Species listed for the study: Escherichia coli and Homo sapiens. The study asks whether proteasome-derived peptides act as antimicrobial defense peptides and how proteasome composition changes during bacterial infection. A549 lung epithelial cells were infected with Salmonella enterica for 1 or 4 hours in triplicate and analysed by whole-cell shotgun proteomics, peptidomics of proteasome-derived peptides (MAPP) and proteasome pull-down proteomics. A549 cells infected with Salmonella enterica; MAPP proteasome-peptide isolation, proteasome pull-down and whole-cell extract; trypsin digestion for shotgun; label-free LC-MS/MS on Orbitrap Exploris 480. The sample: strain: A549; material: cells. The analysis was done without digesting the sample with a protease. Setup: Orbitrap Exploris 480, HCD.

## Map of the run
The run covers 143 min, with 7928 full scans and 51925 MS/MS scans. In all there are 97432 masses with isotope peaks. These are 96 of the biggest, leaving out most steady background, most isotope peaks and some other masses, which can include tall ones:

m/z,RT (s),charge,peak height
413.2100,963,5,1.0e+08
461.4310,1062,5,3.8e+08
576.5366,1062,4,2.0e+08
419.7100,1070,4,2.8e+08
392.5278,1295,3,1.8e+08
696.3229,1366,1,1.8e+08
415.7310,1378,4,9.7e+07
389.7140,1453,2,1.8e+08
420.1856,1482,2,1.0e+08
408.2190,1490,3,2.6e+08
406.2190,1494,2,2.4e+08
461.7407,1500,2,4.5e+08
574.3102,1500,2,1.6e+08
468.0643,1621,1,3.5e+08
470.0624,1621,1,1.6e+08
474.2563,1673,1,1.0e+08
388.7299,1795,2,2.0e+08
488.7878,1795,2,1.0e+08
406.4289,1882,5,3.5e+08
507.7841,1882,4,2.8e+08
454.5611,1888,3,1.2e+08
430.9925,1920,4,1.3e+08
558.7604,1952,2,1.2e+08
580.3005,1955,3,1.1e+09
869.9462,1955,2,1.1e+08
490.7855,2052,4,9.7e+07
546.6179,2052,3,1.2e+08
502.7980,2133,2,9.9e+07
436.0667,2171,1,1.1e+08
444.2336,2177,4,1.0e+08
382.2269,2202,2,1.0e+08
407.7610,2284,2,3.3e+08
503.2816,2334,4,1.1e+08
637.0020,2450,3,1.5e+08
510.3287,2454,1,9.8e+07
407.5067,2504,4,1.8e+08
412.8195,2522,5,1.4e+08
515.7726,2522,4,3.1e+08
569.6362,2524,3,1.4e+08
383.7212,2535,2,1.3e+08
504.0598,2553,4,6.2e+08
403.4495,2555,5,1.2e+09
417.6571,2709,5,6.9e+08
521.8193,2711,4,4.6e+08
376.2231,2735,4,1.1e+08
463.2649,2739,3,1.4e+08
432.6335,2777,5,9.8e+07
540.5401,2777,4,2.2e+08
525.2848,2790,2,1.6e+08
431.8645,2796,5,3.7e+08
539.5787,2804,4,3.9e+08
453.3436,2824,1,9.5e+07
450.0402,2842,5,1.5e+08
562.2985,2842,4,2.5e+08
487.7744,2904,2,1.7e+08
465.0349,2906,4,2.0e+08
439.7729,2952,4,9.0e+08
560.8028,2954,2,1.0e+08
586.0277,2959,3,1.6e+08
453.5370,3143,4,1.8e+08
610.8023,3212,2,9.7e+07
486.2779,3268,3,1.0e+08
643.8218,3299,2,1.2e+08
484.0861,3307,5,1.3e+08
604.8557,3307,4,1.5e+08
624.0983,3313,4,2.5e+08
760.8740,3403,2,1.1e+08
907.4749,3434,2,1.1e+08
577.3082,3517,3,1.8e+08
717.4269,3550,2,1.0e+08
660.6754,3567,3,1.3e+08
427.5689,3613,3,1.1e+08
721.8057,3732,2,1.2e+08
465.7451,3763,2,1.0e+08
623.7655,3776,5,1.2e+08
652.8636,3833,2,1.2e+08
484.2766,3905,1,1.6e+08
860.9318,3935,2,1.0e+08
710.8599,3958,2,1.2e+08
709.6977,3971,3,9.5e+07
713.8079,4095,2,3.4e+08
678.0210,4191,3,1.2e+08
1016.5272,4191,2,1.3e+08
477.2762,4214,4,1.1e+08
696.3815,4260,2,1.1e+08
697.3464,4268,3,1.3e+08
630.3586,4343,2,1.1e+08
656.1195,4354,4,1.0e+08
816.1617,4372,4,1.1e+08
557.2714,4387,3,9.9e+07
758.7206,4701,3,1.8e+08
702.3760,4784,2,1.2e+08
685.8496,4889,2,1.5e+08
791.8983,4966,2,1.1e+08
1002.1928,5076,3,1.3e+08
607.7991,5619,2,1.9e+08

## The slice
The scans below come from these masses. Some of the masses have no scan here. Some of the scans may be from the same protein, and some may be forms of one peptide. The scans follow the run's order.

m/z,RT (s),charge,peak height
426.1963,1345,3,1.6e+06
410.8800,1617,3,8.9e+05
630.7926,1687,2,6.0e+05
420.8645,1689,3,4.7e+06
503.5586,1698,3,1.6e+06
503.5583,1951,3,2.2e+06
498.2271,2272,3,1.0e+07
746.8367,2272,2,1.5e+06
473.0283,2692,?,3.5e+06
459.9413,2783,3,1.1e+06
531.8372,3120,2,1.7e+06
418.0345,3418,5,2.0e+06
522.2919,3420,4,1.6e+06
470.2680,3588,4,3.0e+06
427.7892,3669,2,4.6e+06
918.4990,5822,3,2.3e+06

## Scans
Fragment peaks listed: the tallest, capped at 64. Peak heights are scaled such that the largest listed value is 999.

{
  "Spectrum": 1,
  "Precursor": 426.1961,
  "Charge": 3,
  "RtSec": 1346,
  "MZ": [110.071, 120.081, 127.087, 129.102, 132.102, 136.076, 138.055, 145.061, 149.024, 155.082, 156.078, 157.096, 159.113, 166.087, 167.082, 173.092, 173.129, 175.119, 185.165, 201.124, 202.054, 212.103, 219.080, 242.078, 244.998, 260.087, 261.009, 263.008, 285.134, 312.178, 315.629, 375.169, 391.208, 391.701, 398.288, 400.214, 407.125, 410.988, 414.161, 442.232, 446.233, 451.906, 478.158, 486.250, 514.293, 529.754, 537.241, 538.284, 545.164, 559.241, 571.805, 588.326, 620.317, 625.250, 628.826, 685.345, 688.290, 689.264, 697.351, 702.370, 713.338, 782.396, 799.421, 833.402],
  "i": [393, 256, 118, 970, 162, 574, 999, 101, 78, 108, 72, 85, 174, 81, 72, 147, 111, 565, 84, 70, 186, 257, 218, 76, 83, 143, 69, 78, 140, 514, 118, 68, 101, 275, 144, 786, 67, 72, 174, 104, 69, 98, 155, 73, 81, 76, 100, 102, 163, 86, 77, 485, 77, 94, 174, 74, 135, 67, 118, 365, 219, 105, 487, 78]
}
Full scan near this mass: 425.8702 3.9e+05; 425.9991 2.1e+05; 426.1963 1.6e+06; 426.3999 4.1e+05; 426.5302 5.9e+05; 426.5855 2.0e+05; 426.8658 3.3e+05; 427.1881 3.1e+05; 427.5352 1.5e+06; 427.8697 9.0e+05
Candidate: AM(ox)SGDPNYLHR [99%]
Protein: Serine/threonine-protein phosphatase 2A 65 kDa regulatory subunit A alpha isoform (PPP2R1A, P30153)
Assignments: 175.119 y_1, 312.178 y_2, 588.326 y_4, 702.370 y_5, 799.421 y_6, 400.214 y_6++, 529.754 y_9++, 219.080 b_2, 478.158 b_5, 685.345 y_5-NH3, 782.396 y_6-NH3, 391.701 y_6-NH3++, 155.082 b_2-CH4SO, 414.161 b_5-CH4SO, 145.061 internal SG, 212.103 internal PN, 242.078 internal SGD-H2O, 260.087 internal SGD, 375.169 internal PNY, 407.125 internal M(ox)SGD, 110.071 imm H, 136.076 imm Y

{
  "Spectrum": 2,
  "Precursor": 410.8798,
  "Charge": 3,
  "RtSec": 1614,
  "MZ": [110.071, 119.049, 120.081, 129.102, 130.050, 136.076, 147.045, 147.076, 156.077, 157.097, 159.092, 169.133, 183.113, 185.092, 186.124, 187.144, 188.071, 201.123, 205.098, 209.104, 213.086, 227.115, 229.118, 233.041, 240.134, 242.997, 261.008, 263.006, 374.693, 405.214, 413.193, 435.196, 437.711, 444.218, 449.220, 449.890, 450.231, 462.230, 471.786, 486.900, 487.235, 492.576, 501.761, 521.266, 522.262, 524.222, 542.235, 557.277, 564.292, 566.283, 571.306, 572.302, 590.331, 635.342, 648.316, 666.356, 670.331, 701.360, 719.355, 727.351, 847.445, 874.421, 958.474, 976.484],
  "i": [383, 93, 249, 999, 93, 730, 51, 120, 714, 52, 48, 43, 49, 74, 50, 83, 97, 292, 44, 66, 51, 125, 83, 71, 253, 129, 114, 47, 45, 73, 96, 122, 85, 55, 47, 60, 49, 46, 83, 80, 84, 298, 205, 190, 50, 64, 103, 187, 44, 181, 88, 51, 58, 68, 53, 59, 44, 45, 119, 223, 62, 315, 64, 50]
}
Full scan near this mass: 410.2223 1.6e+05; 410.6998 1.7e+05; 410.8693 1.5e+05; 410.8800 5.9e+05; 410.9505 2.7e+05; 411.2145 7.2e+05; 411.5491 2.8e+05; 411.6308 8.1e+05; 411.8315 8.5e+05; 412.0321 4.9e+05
Candidate: VEKFGKEWAH [99%]
Protein: Serine/threonine-protein phosphatase 2A 65 kDa regulatory subunit A alpha isoform (PPP2R1A, P30153)
Assignments: 156.077 y_1, 227.115 y_2, 413.193 y_3, 542.235 y_4, 670.331 y_5, 727.351 y_6, 874.421 y_7, 437.711 y_7++, 501.761 y_8++, 566.283 y_9++, 229.118 b_2, 209.104 y_2-H2O, 524.222 y_4-H2O, 557.277 y_9-H2O++, 201.123 a_2, 405.214 internal EKF, 110.071 imm H, 120.081 imm F, 159.092 imm W

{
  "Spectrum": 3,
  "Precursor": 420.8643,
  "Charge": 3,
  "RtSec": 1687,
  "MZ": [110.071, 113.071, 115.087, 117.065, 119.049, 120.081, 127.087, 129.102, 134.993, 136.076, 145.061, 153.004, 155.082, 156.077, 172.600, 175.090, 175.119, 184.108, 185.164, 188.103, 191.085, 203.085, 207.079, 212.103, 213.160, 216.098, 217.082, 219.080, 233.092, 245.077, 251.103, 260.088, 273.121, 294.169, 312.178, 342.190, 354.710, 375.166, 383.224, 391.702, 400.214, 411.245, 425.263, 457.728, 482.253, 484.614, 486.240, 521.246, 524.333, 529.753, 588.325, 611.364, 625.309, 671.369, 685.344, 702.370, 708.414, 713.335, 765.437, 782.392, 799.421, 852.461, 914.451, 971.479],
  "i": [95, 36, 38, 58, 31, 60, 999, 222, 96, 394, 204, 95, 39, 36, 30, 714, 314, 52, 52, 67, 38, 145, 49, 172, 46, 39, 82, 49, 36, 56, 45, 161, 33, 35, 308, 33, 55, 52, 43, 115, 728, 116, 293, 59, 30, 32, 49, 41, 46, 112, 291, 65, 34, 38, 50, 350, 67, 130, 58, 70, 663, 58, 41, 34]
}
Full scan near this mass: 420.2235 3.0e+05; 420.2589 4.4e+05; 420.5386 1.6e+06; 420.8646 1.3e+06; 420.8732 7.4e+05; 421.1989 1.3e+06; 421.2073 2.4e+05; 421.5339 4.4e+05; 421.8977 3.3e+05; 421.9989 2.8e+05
Relative to scan 1, this peptide measures about 16.00 Da lighter. Shared peaks include that scan's y_1, y_2, y_4, y_5, y_6, y_6++ and y_9++. Shifted by that mass: scan 1's b_2 to 203.085.
Candidate: AMSGDPNYLHR [99%]
Protein: Serine/threonine-protein phosphatase 2A 65 kDa regulatory subunit A alpha isoform (PPP2R1A, P30153)
Assignments: 175.119 y_1, 312.178 y_2, 425.263 y_3, 588.325 y_4, 702.370 y_5, 799.421 y_6, 400.214 y_6++, 914.451 y_7, 457.728 y_7++, 971.479 y_8, 486.240 y_8++, 529.753 y_9++, 203.085 b_2, 294.169 y_2-H2O, 685.344 y_5-NH3, 782.392 y_6-NH3, 391.702 y_6-NH3++, 521.246 y_9-NH3++, 175.090 a_2, 117.065 internal SG-CO, 145.061 internal SG, 184.108 internal PN-CO, 191.085 internal MS-CO, 212.103 internal PN, 219.080 internal MS, 260.088 internal SGD, 375.166 internal PNY, 625.309 internal PNYLH, 110.071 imm H, 136.076 imm Y
Probable second peptide in the scan: YDESGPSIVHR, 3+, precursor 420.54. Ions: 411.245 y_3, 524.333 y_4, 611.364 y_5, 708.414 y_6, 765.437 y_7

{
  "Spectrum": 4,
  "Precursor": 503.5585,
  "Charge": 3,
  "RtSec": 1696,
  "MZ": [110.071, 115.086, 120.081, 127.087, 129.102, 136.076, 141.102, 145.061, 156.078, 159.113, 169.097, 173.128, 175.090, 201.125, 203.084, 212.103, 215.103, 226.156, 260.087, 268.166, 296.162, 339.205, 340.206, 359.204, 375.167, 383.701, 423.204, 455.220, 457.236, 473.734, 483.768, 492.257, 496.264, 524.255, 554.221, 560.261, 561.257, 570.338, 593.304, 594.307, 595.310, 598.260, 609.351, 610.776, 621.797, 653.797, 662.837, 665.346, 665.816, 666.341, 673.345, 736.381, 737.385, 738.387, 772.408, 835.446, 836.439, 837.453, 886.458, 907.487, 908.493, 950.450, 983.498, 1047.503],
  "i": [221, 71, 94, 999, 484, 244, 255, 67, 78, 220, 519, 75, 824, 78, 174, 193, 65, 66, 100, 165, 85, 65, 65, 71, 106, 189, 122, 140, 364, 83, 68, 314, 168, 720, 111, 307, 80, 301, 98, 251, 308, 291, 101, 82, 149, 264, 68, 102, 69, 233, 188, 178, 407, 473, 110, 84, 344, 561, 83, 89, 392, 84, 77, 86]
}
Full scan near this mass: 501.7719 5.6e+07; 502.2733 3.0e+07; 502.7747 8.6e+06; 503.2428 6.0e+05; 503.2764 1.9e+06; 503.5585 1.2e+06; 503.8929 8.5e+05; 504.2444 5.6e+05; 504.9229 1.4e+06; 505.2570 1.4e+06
Against scan 3, the neutral mass is about 248.08 Da heavier. The peaks in common include that scan's b_2. Shifted by that mass: scan 3's y_1 to 423.204 (y_3 here), y_2 to 560.261 (y_4 here), y_3 to 673.345 (y_5 here), y_5 to 950.450 (y_7 here), y_6 to 1047.503 (y_8 here).
Candidate: AMSGDPNYLHRM(ox)T [99%]
Protein: Serine/threonine-protein phosphatase 2A 65 kDa regulatory subunit A alpha isoform (PPP2R1A, P30153)
Assignments: 423.204 y_3, 212.103 y_3++, 560.261 y_4, 673.345 y_5, 950.450 y_7, 1047.503 y_8, 524.255 y_8++, 653.797 y_11++, 203.084 b_2, 359.204 y_3-CH4SO, 496.264 y_4-CH4SO, 609.351 y_5-CH4SO, 772.408 y_6-CH4SO, 886.458 y_7-CH4SO, 492.257 y_8-CH4SO++, 621.797 y_11-CH4SO++, 175.090 a_2, 260.087 internal SGD, 375.167 internal PNY, 110.071 imm H, 136.076 imm Y

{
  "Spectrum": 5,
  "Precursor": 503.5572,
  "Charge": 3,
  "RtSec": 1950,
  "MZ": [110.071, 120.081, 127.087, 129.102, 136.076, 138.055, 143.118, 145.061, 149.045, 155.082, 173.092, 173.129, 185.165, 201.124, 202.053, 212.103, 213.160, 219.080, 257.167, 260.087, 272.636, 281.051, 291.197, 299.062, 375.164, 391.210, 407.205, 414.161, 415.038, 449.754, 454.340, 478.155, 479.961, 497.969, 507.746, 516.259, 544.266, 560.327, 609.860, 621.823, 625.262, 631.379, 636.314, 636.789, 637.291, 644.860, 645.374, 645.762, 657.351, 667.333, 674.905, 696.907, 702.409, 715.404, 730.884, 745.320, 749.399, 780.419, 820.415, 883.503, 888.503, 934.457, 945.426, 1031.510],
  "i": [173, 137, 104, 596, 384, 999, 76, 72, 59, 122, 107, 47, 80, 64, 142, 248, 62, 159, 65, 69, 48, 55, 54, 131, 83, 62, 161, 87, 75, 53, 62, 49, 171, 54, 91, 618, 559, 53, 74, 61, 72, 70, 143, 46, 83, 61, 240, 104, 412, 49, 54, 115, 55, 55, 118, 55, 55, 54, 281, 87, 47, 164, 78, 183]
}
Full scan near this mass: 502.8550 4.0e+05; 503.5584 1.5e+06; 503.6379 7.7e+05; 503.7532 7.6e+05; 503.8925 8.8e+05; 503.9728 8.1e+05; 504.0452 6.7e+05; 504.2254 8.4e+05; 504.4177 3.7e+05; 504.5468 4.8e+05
Compared with scan 1, the neutral mass is about 232.08 Da heavier. The peaks in common include that scan's b_2. Shifted by that mass: that scan's y_1 to 407.205 (y_3 here), y_2 to 544.266 (y_4 here), y_4 to 820.415 (y_6 here), y_5 to 934.457 (y_7 here), y_6 to 1031.510 (y_8 here).
Candidate: AM(ox)SGDPNYLHRMT [99%]
Protein: Serine/threonine-protein phosphatase 2A 65 kDa regulatory subunit A alpha isoform (PPP2R1A, P30153)
Assignments: 407.205 y_3, 544.266 y_4, 272.636 y_4++, 657.351 y_5, 820.415 y_6, 934.457 y_7, 1031.510 y_8, 516.259 y_8++, 219.080 b_2, 507.746 y_8-NH3++, 636.789 y_11-H2O++, 637.291 y_11-NH3++, 155.082 b_2-CH4SO, 414.161 b_5-CH4SO, 625.262 b_7-CH4SO, 260.087 internal SGD, 375.164 internal PNY, 110.071 imm H, 136.076 imm Y

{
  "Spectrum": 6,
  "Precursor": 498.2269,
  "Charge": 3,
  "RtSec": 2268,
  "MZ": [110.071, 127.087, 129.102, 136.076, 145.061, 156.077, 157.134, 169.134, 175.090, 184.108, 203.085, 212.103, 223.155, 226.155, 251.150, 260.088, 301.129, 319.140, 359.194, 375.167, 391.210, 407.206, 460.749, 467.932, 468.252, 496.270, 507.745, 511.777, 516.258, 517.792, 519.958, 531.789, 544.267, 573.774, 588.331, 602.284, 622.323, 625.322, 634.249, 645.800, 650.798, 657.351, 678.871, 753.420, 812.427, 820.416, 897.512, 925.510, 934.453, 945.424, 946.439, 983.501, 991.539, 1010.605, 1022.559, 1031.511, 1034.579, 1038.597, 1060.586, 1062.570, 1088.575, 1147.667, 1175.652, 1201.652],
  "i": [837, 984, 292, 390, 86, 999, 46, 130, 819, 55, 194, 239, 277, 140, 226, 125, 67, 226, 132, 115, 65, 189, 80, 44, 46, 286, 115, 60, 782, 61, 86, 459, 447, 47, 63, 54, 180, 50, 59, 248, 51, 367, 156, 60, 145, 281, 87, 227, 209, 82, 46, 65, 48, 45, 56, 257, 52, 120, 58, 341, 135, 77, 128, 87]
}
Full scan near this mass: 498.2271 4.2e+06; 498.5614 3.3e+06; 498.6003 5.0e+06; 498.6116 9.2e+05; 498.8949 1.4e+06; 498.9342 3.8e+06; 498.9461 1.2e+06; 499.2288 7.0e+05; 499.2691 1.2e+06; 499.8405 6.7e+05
Relative to scan 5, this peptide measures about 15.99 Da lighter. The peaks in common include that scan's y_3, y_4, y_5, y_6, y_7, y_8 and y_8++. Moved by the same mass: that scan's b_2 to 203.085.
Candidate: AMSGDPNYLHRMT [99%]
Protein: Serine/threonine-protein phosphatase 2A 65 kDa regulatory subunit A alpha isoform (PPP2R1A, P30153)
Assignments: 407.206 y_3, 544.267 y_4, 657.351 y_5, 820.416 y_6, 934.453 y_7, 1031.511 y_8, 516.258 y_8++, 573.774 y_9++, 602.284 y_10++, 645.800 y_11++, 203.085 b_2, 507.745 y_8-NH3++, 175.090 a_2, 145.061 internal SG, 184.108 internal PN-CO, 212.103 internal PN, 223.155 internal LH-CO, 251.150 internal LH, 260.088 internal SGD, 375.167 internal PNY, 110.071 imm H, 136.076 imm Y

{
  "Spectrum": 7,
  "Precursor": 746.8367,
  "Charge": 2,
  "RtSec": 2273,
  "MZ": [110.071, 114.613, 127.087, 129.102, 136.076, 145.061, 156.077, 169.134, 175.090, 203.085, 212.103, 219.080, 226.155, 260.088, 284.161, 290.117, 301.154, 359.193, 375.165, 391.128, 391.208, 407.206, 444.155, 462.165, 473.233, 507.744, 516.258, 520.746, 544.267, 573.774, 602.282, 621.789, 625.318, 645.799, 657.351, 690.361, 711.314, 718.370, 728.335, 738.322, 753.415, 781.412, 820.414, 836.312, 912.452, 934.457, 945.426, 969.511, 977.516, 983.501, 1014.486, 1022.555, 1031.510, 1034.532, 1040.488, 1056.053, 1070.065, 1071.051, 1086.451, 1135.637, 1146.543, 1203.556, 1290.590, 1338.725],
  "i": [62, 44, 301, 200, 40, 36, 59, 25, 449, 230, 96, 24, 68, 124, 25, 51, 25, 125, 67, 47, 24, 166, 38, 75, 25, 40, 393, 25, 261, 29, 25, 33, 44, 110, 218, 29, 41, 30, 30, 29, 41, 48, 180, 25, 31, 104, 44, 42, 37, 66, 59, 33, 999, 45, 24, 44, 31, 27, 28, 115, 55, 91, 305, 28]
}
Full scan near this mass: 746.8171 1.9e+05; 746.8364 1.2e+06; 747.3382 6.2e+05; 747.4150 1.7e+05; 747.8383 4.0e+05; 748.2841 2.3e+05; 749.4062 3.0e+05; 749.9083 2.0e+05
Same neutral mass as scan 6, in a different charge state and at about the same time. The peaks in common include scan 6's y_5, y_6, y_7, y_8, y_8++, y_9++, y_10++ and y_11++.
Candidate: AMSGDPNYLHRMT [99%]
Protein: Serine/threonine-protein phosphatase 2A 65 kDa regulatory subunit A alpha isoform (PPP2R1A, P30153)
Assignments: 407.206 y_3, 544.267 y_4, 657.351 y_5, 820.414 y_6, 934.457 y_7, 1031.510 y_8, 516.258 y_8++, 1146.543 y_9, 573.774 y_9++, 1203.556 y_10, 602.282 y_10++, 1290.590 y_11, 645.799 y_11++, 711.314 y_12++, 203.085 b_2, 290.117 b_3, 462.165 b_5, 621.789 b_11++, 1014.486 y_8-NH3, 507.744 y_8-NH3++, 444.155 b_5-H2O, 175.090 a_2, 738.322 precursor-NH3++, 145.061 internal SG, 212.103 internal PN, 219.080 internal MS, 260.088 internal SGD, 375.165 internal PNY, 391.128 internal MSGD, 781.412 internal PNYLHR, 110.071 imm H, 136.076 imm Y

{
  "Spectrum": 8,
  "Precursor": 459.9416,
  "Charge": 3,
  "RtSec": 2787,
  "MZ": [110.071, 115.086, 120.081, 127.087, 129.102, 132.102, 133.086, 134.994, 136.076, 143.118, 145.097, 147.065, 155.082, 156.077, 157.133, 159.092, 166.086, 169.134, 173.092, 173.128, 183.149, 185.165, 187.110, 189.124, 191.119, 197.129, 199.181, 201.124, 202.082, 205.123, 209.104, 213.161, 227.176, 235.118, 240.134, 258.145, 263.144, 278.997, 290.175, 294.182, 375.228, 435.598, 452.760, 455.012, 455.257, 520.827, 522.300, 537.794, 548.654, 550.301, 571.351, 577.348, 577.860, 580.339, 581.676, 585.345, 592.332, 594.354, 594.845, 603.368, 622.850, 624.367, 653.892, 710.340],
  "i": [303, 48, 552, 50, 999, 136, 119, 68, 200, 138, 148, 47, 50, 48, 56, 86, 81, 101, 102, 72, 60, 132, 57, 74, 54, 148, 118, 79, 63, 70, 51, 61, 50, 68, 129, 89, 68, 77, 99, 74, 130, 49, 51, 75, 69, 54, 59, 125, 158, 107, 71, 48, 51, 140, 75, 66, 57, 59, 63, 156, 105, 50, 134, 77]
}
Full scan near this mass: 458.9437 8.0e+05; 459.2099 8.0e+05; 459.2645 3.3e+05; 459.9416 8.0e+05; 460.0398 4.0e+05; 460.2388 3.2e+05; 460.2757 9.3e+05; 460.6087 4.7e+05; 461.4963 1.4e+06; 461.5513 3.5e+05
Candidate: ATSNLKKLVEKF [90%]
Protein: Serine/threonine-protein phosphatase 2A 65 kDa regulatory subunit A alpha isoform (PPP2R1A, P30153)
Assignments: 166.086 y_1, 294.182 y_2, 603.368 y_10++, 653.892 y_11++, 173.092 b_2, 155.082 b_2-H2O, 145.097 a_2, 120.081 imm F

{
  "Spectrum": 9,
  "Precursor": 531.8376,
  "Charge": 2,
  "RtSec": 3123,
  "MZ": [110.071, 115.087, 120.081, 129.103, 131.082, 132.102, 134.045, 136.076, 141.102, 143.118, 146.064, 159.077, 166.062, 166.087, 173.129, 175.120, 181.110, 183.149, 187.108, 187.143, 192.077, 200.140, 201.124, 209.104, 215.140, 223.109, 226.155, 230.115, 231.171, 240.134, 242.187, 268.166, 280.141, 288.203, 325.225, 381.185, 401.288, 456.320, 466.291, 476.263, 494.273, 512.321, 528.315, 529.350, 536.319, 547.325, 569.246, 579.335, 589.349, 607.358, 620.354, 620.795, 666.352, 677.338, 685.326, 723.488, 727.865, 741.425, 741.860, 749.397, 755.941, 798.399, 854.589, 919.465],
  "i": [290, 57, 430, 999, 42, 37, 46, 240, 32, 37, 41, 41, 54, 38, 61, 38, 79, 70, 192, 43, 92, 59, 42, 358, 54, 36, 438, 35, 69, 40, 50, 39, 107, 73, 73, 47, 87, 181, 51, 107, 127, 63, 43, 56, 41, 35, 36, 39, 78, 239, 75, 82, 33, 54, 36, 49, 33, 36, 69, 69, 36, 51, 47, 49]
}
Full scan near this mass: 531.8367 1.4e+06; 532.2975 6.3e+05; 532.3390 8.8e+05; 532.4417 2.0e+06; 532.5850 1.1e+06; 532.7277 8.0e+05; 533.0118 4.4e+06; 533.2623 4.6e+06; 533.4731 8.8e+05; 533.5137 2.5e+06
Candidate: AHATIIPKVL [98%]
Protein: Serine/threonine-protein phosphatase 2A 65 kDa regulatory subunit A alpha isoform (PPP2R1A, P30153)
Assignments: 132.102 y_1, 231.171 y_2, 456.320 y_4, 209.104 b_2, 280.141 b_3, 381.185 b_4, 494.273 b_5, 607.358 b_6, 466.291 b_9++, 476.263 b_5-H2O, 589.349 b_6-H2O, 181.110 a_2, 325.225 internal PKV, 110.071 imm H

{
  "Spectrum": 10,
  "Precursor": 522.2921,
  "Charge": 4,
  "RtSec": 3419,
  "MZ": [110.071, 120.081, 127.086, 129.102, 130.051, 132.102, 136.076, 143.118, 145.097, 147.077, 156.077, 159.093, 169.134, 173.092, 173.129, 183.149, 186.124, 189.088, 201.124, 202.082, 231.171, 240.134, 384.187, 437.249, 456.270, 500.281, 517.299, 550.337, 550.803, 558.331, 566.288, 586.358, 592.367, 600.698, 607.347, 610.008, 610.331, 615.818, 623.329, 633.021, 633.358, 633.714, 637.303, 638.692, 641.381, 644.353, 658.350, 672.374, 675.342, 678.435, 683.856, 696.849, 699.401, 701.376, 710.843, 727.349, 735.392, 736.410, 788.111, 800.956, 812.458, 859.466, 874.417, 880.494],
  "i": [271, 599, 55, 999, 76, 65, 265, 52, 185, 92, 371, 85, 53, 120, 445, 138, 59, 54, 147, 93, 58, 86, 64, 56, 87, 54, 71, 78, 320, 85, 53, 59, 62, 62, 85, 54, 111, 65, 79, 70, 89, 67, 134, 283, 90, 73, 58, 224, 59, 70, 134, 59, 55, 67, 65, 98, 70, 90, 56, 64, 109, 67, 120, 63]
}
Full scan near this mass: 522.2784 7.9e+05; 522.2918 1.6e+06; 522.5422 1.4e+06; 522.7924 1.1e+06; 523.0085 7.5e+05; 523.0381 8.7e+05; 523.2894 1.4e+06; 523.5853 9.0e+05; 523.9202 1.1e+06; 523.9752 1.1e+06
Against scan 2, this peptide measures about 855.52 Da heavier. Shared peaks include scan 2's y_1, y_6, y_7 and y_9++.
Candidate: ATSNLKKLVEKFGKEWAH [90%]
Protein: Serine/threonine-protein phosphatase 2A 65 kDa regulatory subunit A alpha isoform (PPP2R1A, P30153)
Assignments: 156.077 y_1, 727.349 y_6, 874.417 y_7, 566.288 y_9++, 615.818 y_10++, 736.410 y_12++, 638.692 y_16+++, 672.374 y_17+++, 173.092 b_2, 644.353 b_17+++, 145.097 a_2, 110.071 imm H, 120.081 imm F, 159.093 imm W

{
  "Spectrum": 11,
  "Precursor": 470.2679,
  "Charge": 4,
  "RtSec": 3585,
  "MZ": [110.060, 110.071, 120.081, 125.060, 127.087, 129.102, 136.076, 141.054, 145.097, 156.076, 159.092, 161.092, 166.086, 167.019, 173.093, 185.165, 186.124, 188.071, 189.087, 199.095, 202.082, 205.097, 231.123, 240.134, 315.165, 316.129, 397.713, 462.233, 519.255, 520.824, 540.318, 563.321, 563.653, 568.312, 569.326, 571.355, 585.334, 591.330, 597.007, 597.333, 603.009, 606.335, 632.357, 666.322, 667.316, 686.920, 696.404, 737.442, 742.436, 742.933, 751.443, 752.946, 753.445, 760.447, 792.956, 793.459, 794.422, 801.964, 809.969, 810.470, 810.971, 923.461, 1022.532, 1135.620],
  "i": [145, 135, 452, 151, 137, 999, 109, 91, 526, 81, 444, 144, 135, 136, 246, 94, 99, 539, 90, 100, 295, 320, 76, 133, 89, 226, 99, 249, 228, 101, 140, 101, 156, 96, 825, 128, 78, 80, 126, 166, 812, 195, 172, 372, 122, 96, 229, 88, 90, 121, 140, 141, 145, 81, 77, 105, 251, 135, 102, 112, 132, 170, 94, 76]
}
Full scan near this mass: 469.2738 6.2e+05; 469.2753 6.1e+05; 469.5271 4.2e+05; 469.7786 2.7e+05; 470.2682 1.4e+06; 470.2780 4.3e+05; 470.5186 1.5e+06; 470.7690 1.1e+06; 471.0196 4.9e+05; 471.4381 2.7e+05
Against scan 10, the neutral mass is about 208.10 Da lighter. The peaks in common include scan 10's b_2. Moved by the same mass, divided by the ion's charge: that scan's y_6 to 519.255 (y_4 here), y_7 to 666.322 (y_5 here), y_12++ to 632.357 (y_10++ here), y_16+++ to 569.326 (y_14+++ here), y_17+++ to 603.009 (y_15+++ here).
Candidate: ATSNLKKLVEKFGKEW [99%]
Protein: Serine/threonine-protein phosphatase 2A 65 kDa regulatory subunit A alpha isoform (PPP2R1A, P30153)
Assignments: 205.097 y_1, 462.233 y_3, 519.255 y_4, 666.322 y_5, 794.422 y_6, 397.713 y_6++, 923.461 y_7, 1022.532 y_8, 1135.620 y_9, 568.312 y_9++, 632.357 y_10++, 696.404 y_11++, 752.946 y_12++, 809.969 y_13++, 540.318 y_13+++, 569.326 y_14+++, 603.009 y_15+++, 173.093 b_2, 316.129 y_2-H2O, 597.333 b_6-H2O, 145.097 a_2, 161.092 internal TS-CO, 186.124 internal GK, 189.087 internal TS, 202.082 internal SN, 315.165 internal SNL, 120.081 imm F, 159.092 imm W, 753.445 y_12++ iso1, 810.470 y_13++ iso1, 810.971 y_13++ iso2

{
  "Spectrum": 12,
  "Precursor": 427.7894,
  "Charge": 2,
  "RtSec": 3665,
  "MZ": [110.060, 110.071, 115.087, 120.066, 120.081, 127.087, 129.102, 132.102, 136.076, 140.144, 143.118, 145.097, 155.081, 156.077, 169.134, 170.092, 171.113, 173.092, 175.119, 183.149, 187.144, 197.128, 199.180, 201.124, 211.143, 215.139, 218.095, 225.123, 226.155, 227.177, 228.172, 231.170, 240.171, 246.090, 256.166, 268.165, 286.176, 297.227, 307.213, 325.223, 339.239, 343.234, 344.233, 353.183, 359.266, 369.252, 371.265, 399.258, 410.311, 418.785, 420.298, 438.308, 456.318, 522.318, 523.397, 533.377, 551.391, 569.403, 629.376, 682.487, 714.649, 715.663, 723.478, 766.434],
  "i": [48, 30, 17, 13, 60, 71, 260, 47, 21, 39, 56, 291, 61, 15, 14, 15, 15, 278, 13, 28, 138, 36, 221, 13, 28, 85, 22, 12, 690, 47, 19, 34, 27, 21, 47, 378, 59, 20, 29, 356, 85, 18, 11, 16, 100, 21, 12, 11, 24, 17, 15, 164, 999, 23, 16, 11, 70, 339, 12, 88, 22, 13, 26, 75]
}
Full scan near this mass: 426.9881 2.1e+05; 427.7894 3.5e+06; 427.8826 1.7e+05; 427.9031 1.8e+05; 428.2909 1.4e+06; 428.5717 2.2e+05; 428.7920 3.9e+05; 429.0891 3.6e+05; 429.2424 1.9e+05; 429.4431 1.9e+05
Relative to scan 9, the neutral mass is about 208.10 Da lighter. Shared peaks include scan 9's y_1, y_2 and y_4. Moved by the same mass: scan 9's b_4 to 173.092 (b_2 here), b_5 to 286.176 (b_3 here), b_6 to 399.258 (b_4 here).
Candidate: ATIIPKVL [99%]
Protein: Serine/threonine-protein phosphatase 2A 65 kDa regulatory subunit A alpha isoform (PPP2R1A, P30153)
Assignments: 132.102 y_1, 231.170 y_2, 359.266 y_3, 456.318 y_4, 569.403 y_5, 682.487 y_6, 173.092 b_2, 286.176 b_3, 399.258 b_4, 723.478 b_7, 438.308 y_4-H2O, 155.081 b_2-H2O, 268.165 b_3-H2O, 145.097 a_2, 371.265 a_4, 418.785 precursor-H2O++, 183.149 internal IP-CO, 187.144 internal TI-CO, 197.128 internal TI-H2O, 199.180 internal II-CO, 211.143 internal IP, 215.139 internal TI, 226.155 internal PK, 227.177 internal II, 228.172 internal KV, 325.223 internal PKV, 339.239 internal IPK

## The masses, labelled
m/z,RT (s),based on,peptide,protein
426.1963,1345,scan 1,AM(ox)SGDPNYLHR,PPP2R1A
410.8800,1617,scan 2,VEKFGKEWAH,PPP2R1A
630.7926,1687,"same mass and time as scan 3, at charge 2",AMSGDPNYLHR,PPP2R1A
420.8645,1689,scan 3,AMSGDPNYLHR,PPP2R1A
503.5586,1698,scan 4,AMSGDPNYLHRM(ox)T,PPP2R1A
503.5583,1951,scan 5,AM(ox)SGDPNYLHRMT,PPP2R1A
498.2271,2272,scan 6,AMSGDPNYLHRMT,PPP2R1A
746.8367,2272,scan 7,AMSGDPNYLHRMT,PPP2R1A
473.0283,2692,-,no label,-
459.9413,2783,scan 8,ATSNLKKLVEKF,PPP2R1A
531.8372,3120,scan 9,AHATIIPKVL,PPP2R1A
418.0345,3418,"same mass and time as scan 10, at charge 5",ATSNLKKLVEKFGKEWAH,PPP2R1A
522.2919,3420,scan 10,ATSNLKKLVEKFGKEWAH,PPP2R1A
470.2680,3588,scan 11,ATSNLKKLVEKFGKEW,PPP2R1A
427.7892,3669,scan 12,ATIIPKVL,PPP2R1A
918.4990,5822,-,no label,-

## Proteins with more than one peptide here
- Scans 1, 2, 3, 4, 5, 6, 7, 8, 9, 10, 11 and 12: 8 peptides of Serine/threonine-protein phosphatase 2A 65 kDa regulatory subunit A alpha isoform (PPP2R1A, P30153). These scans cover residues 462-500 of its 589 residues.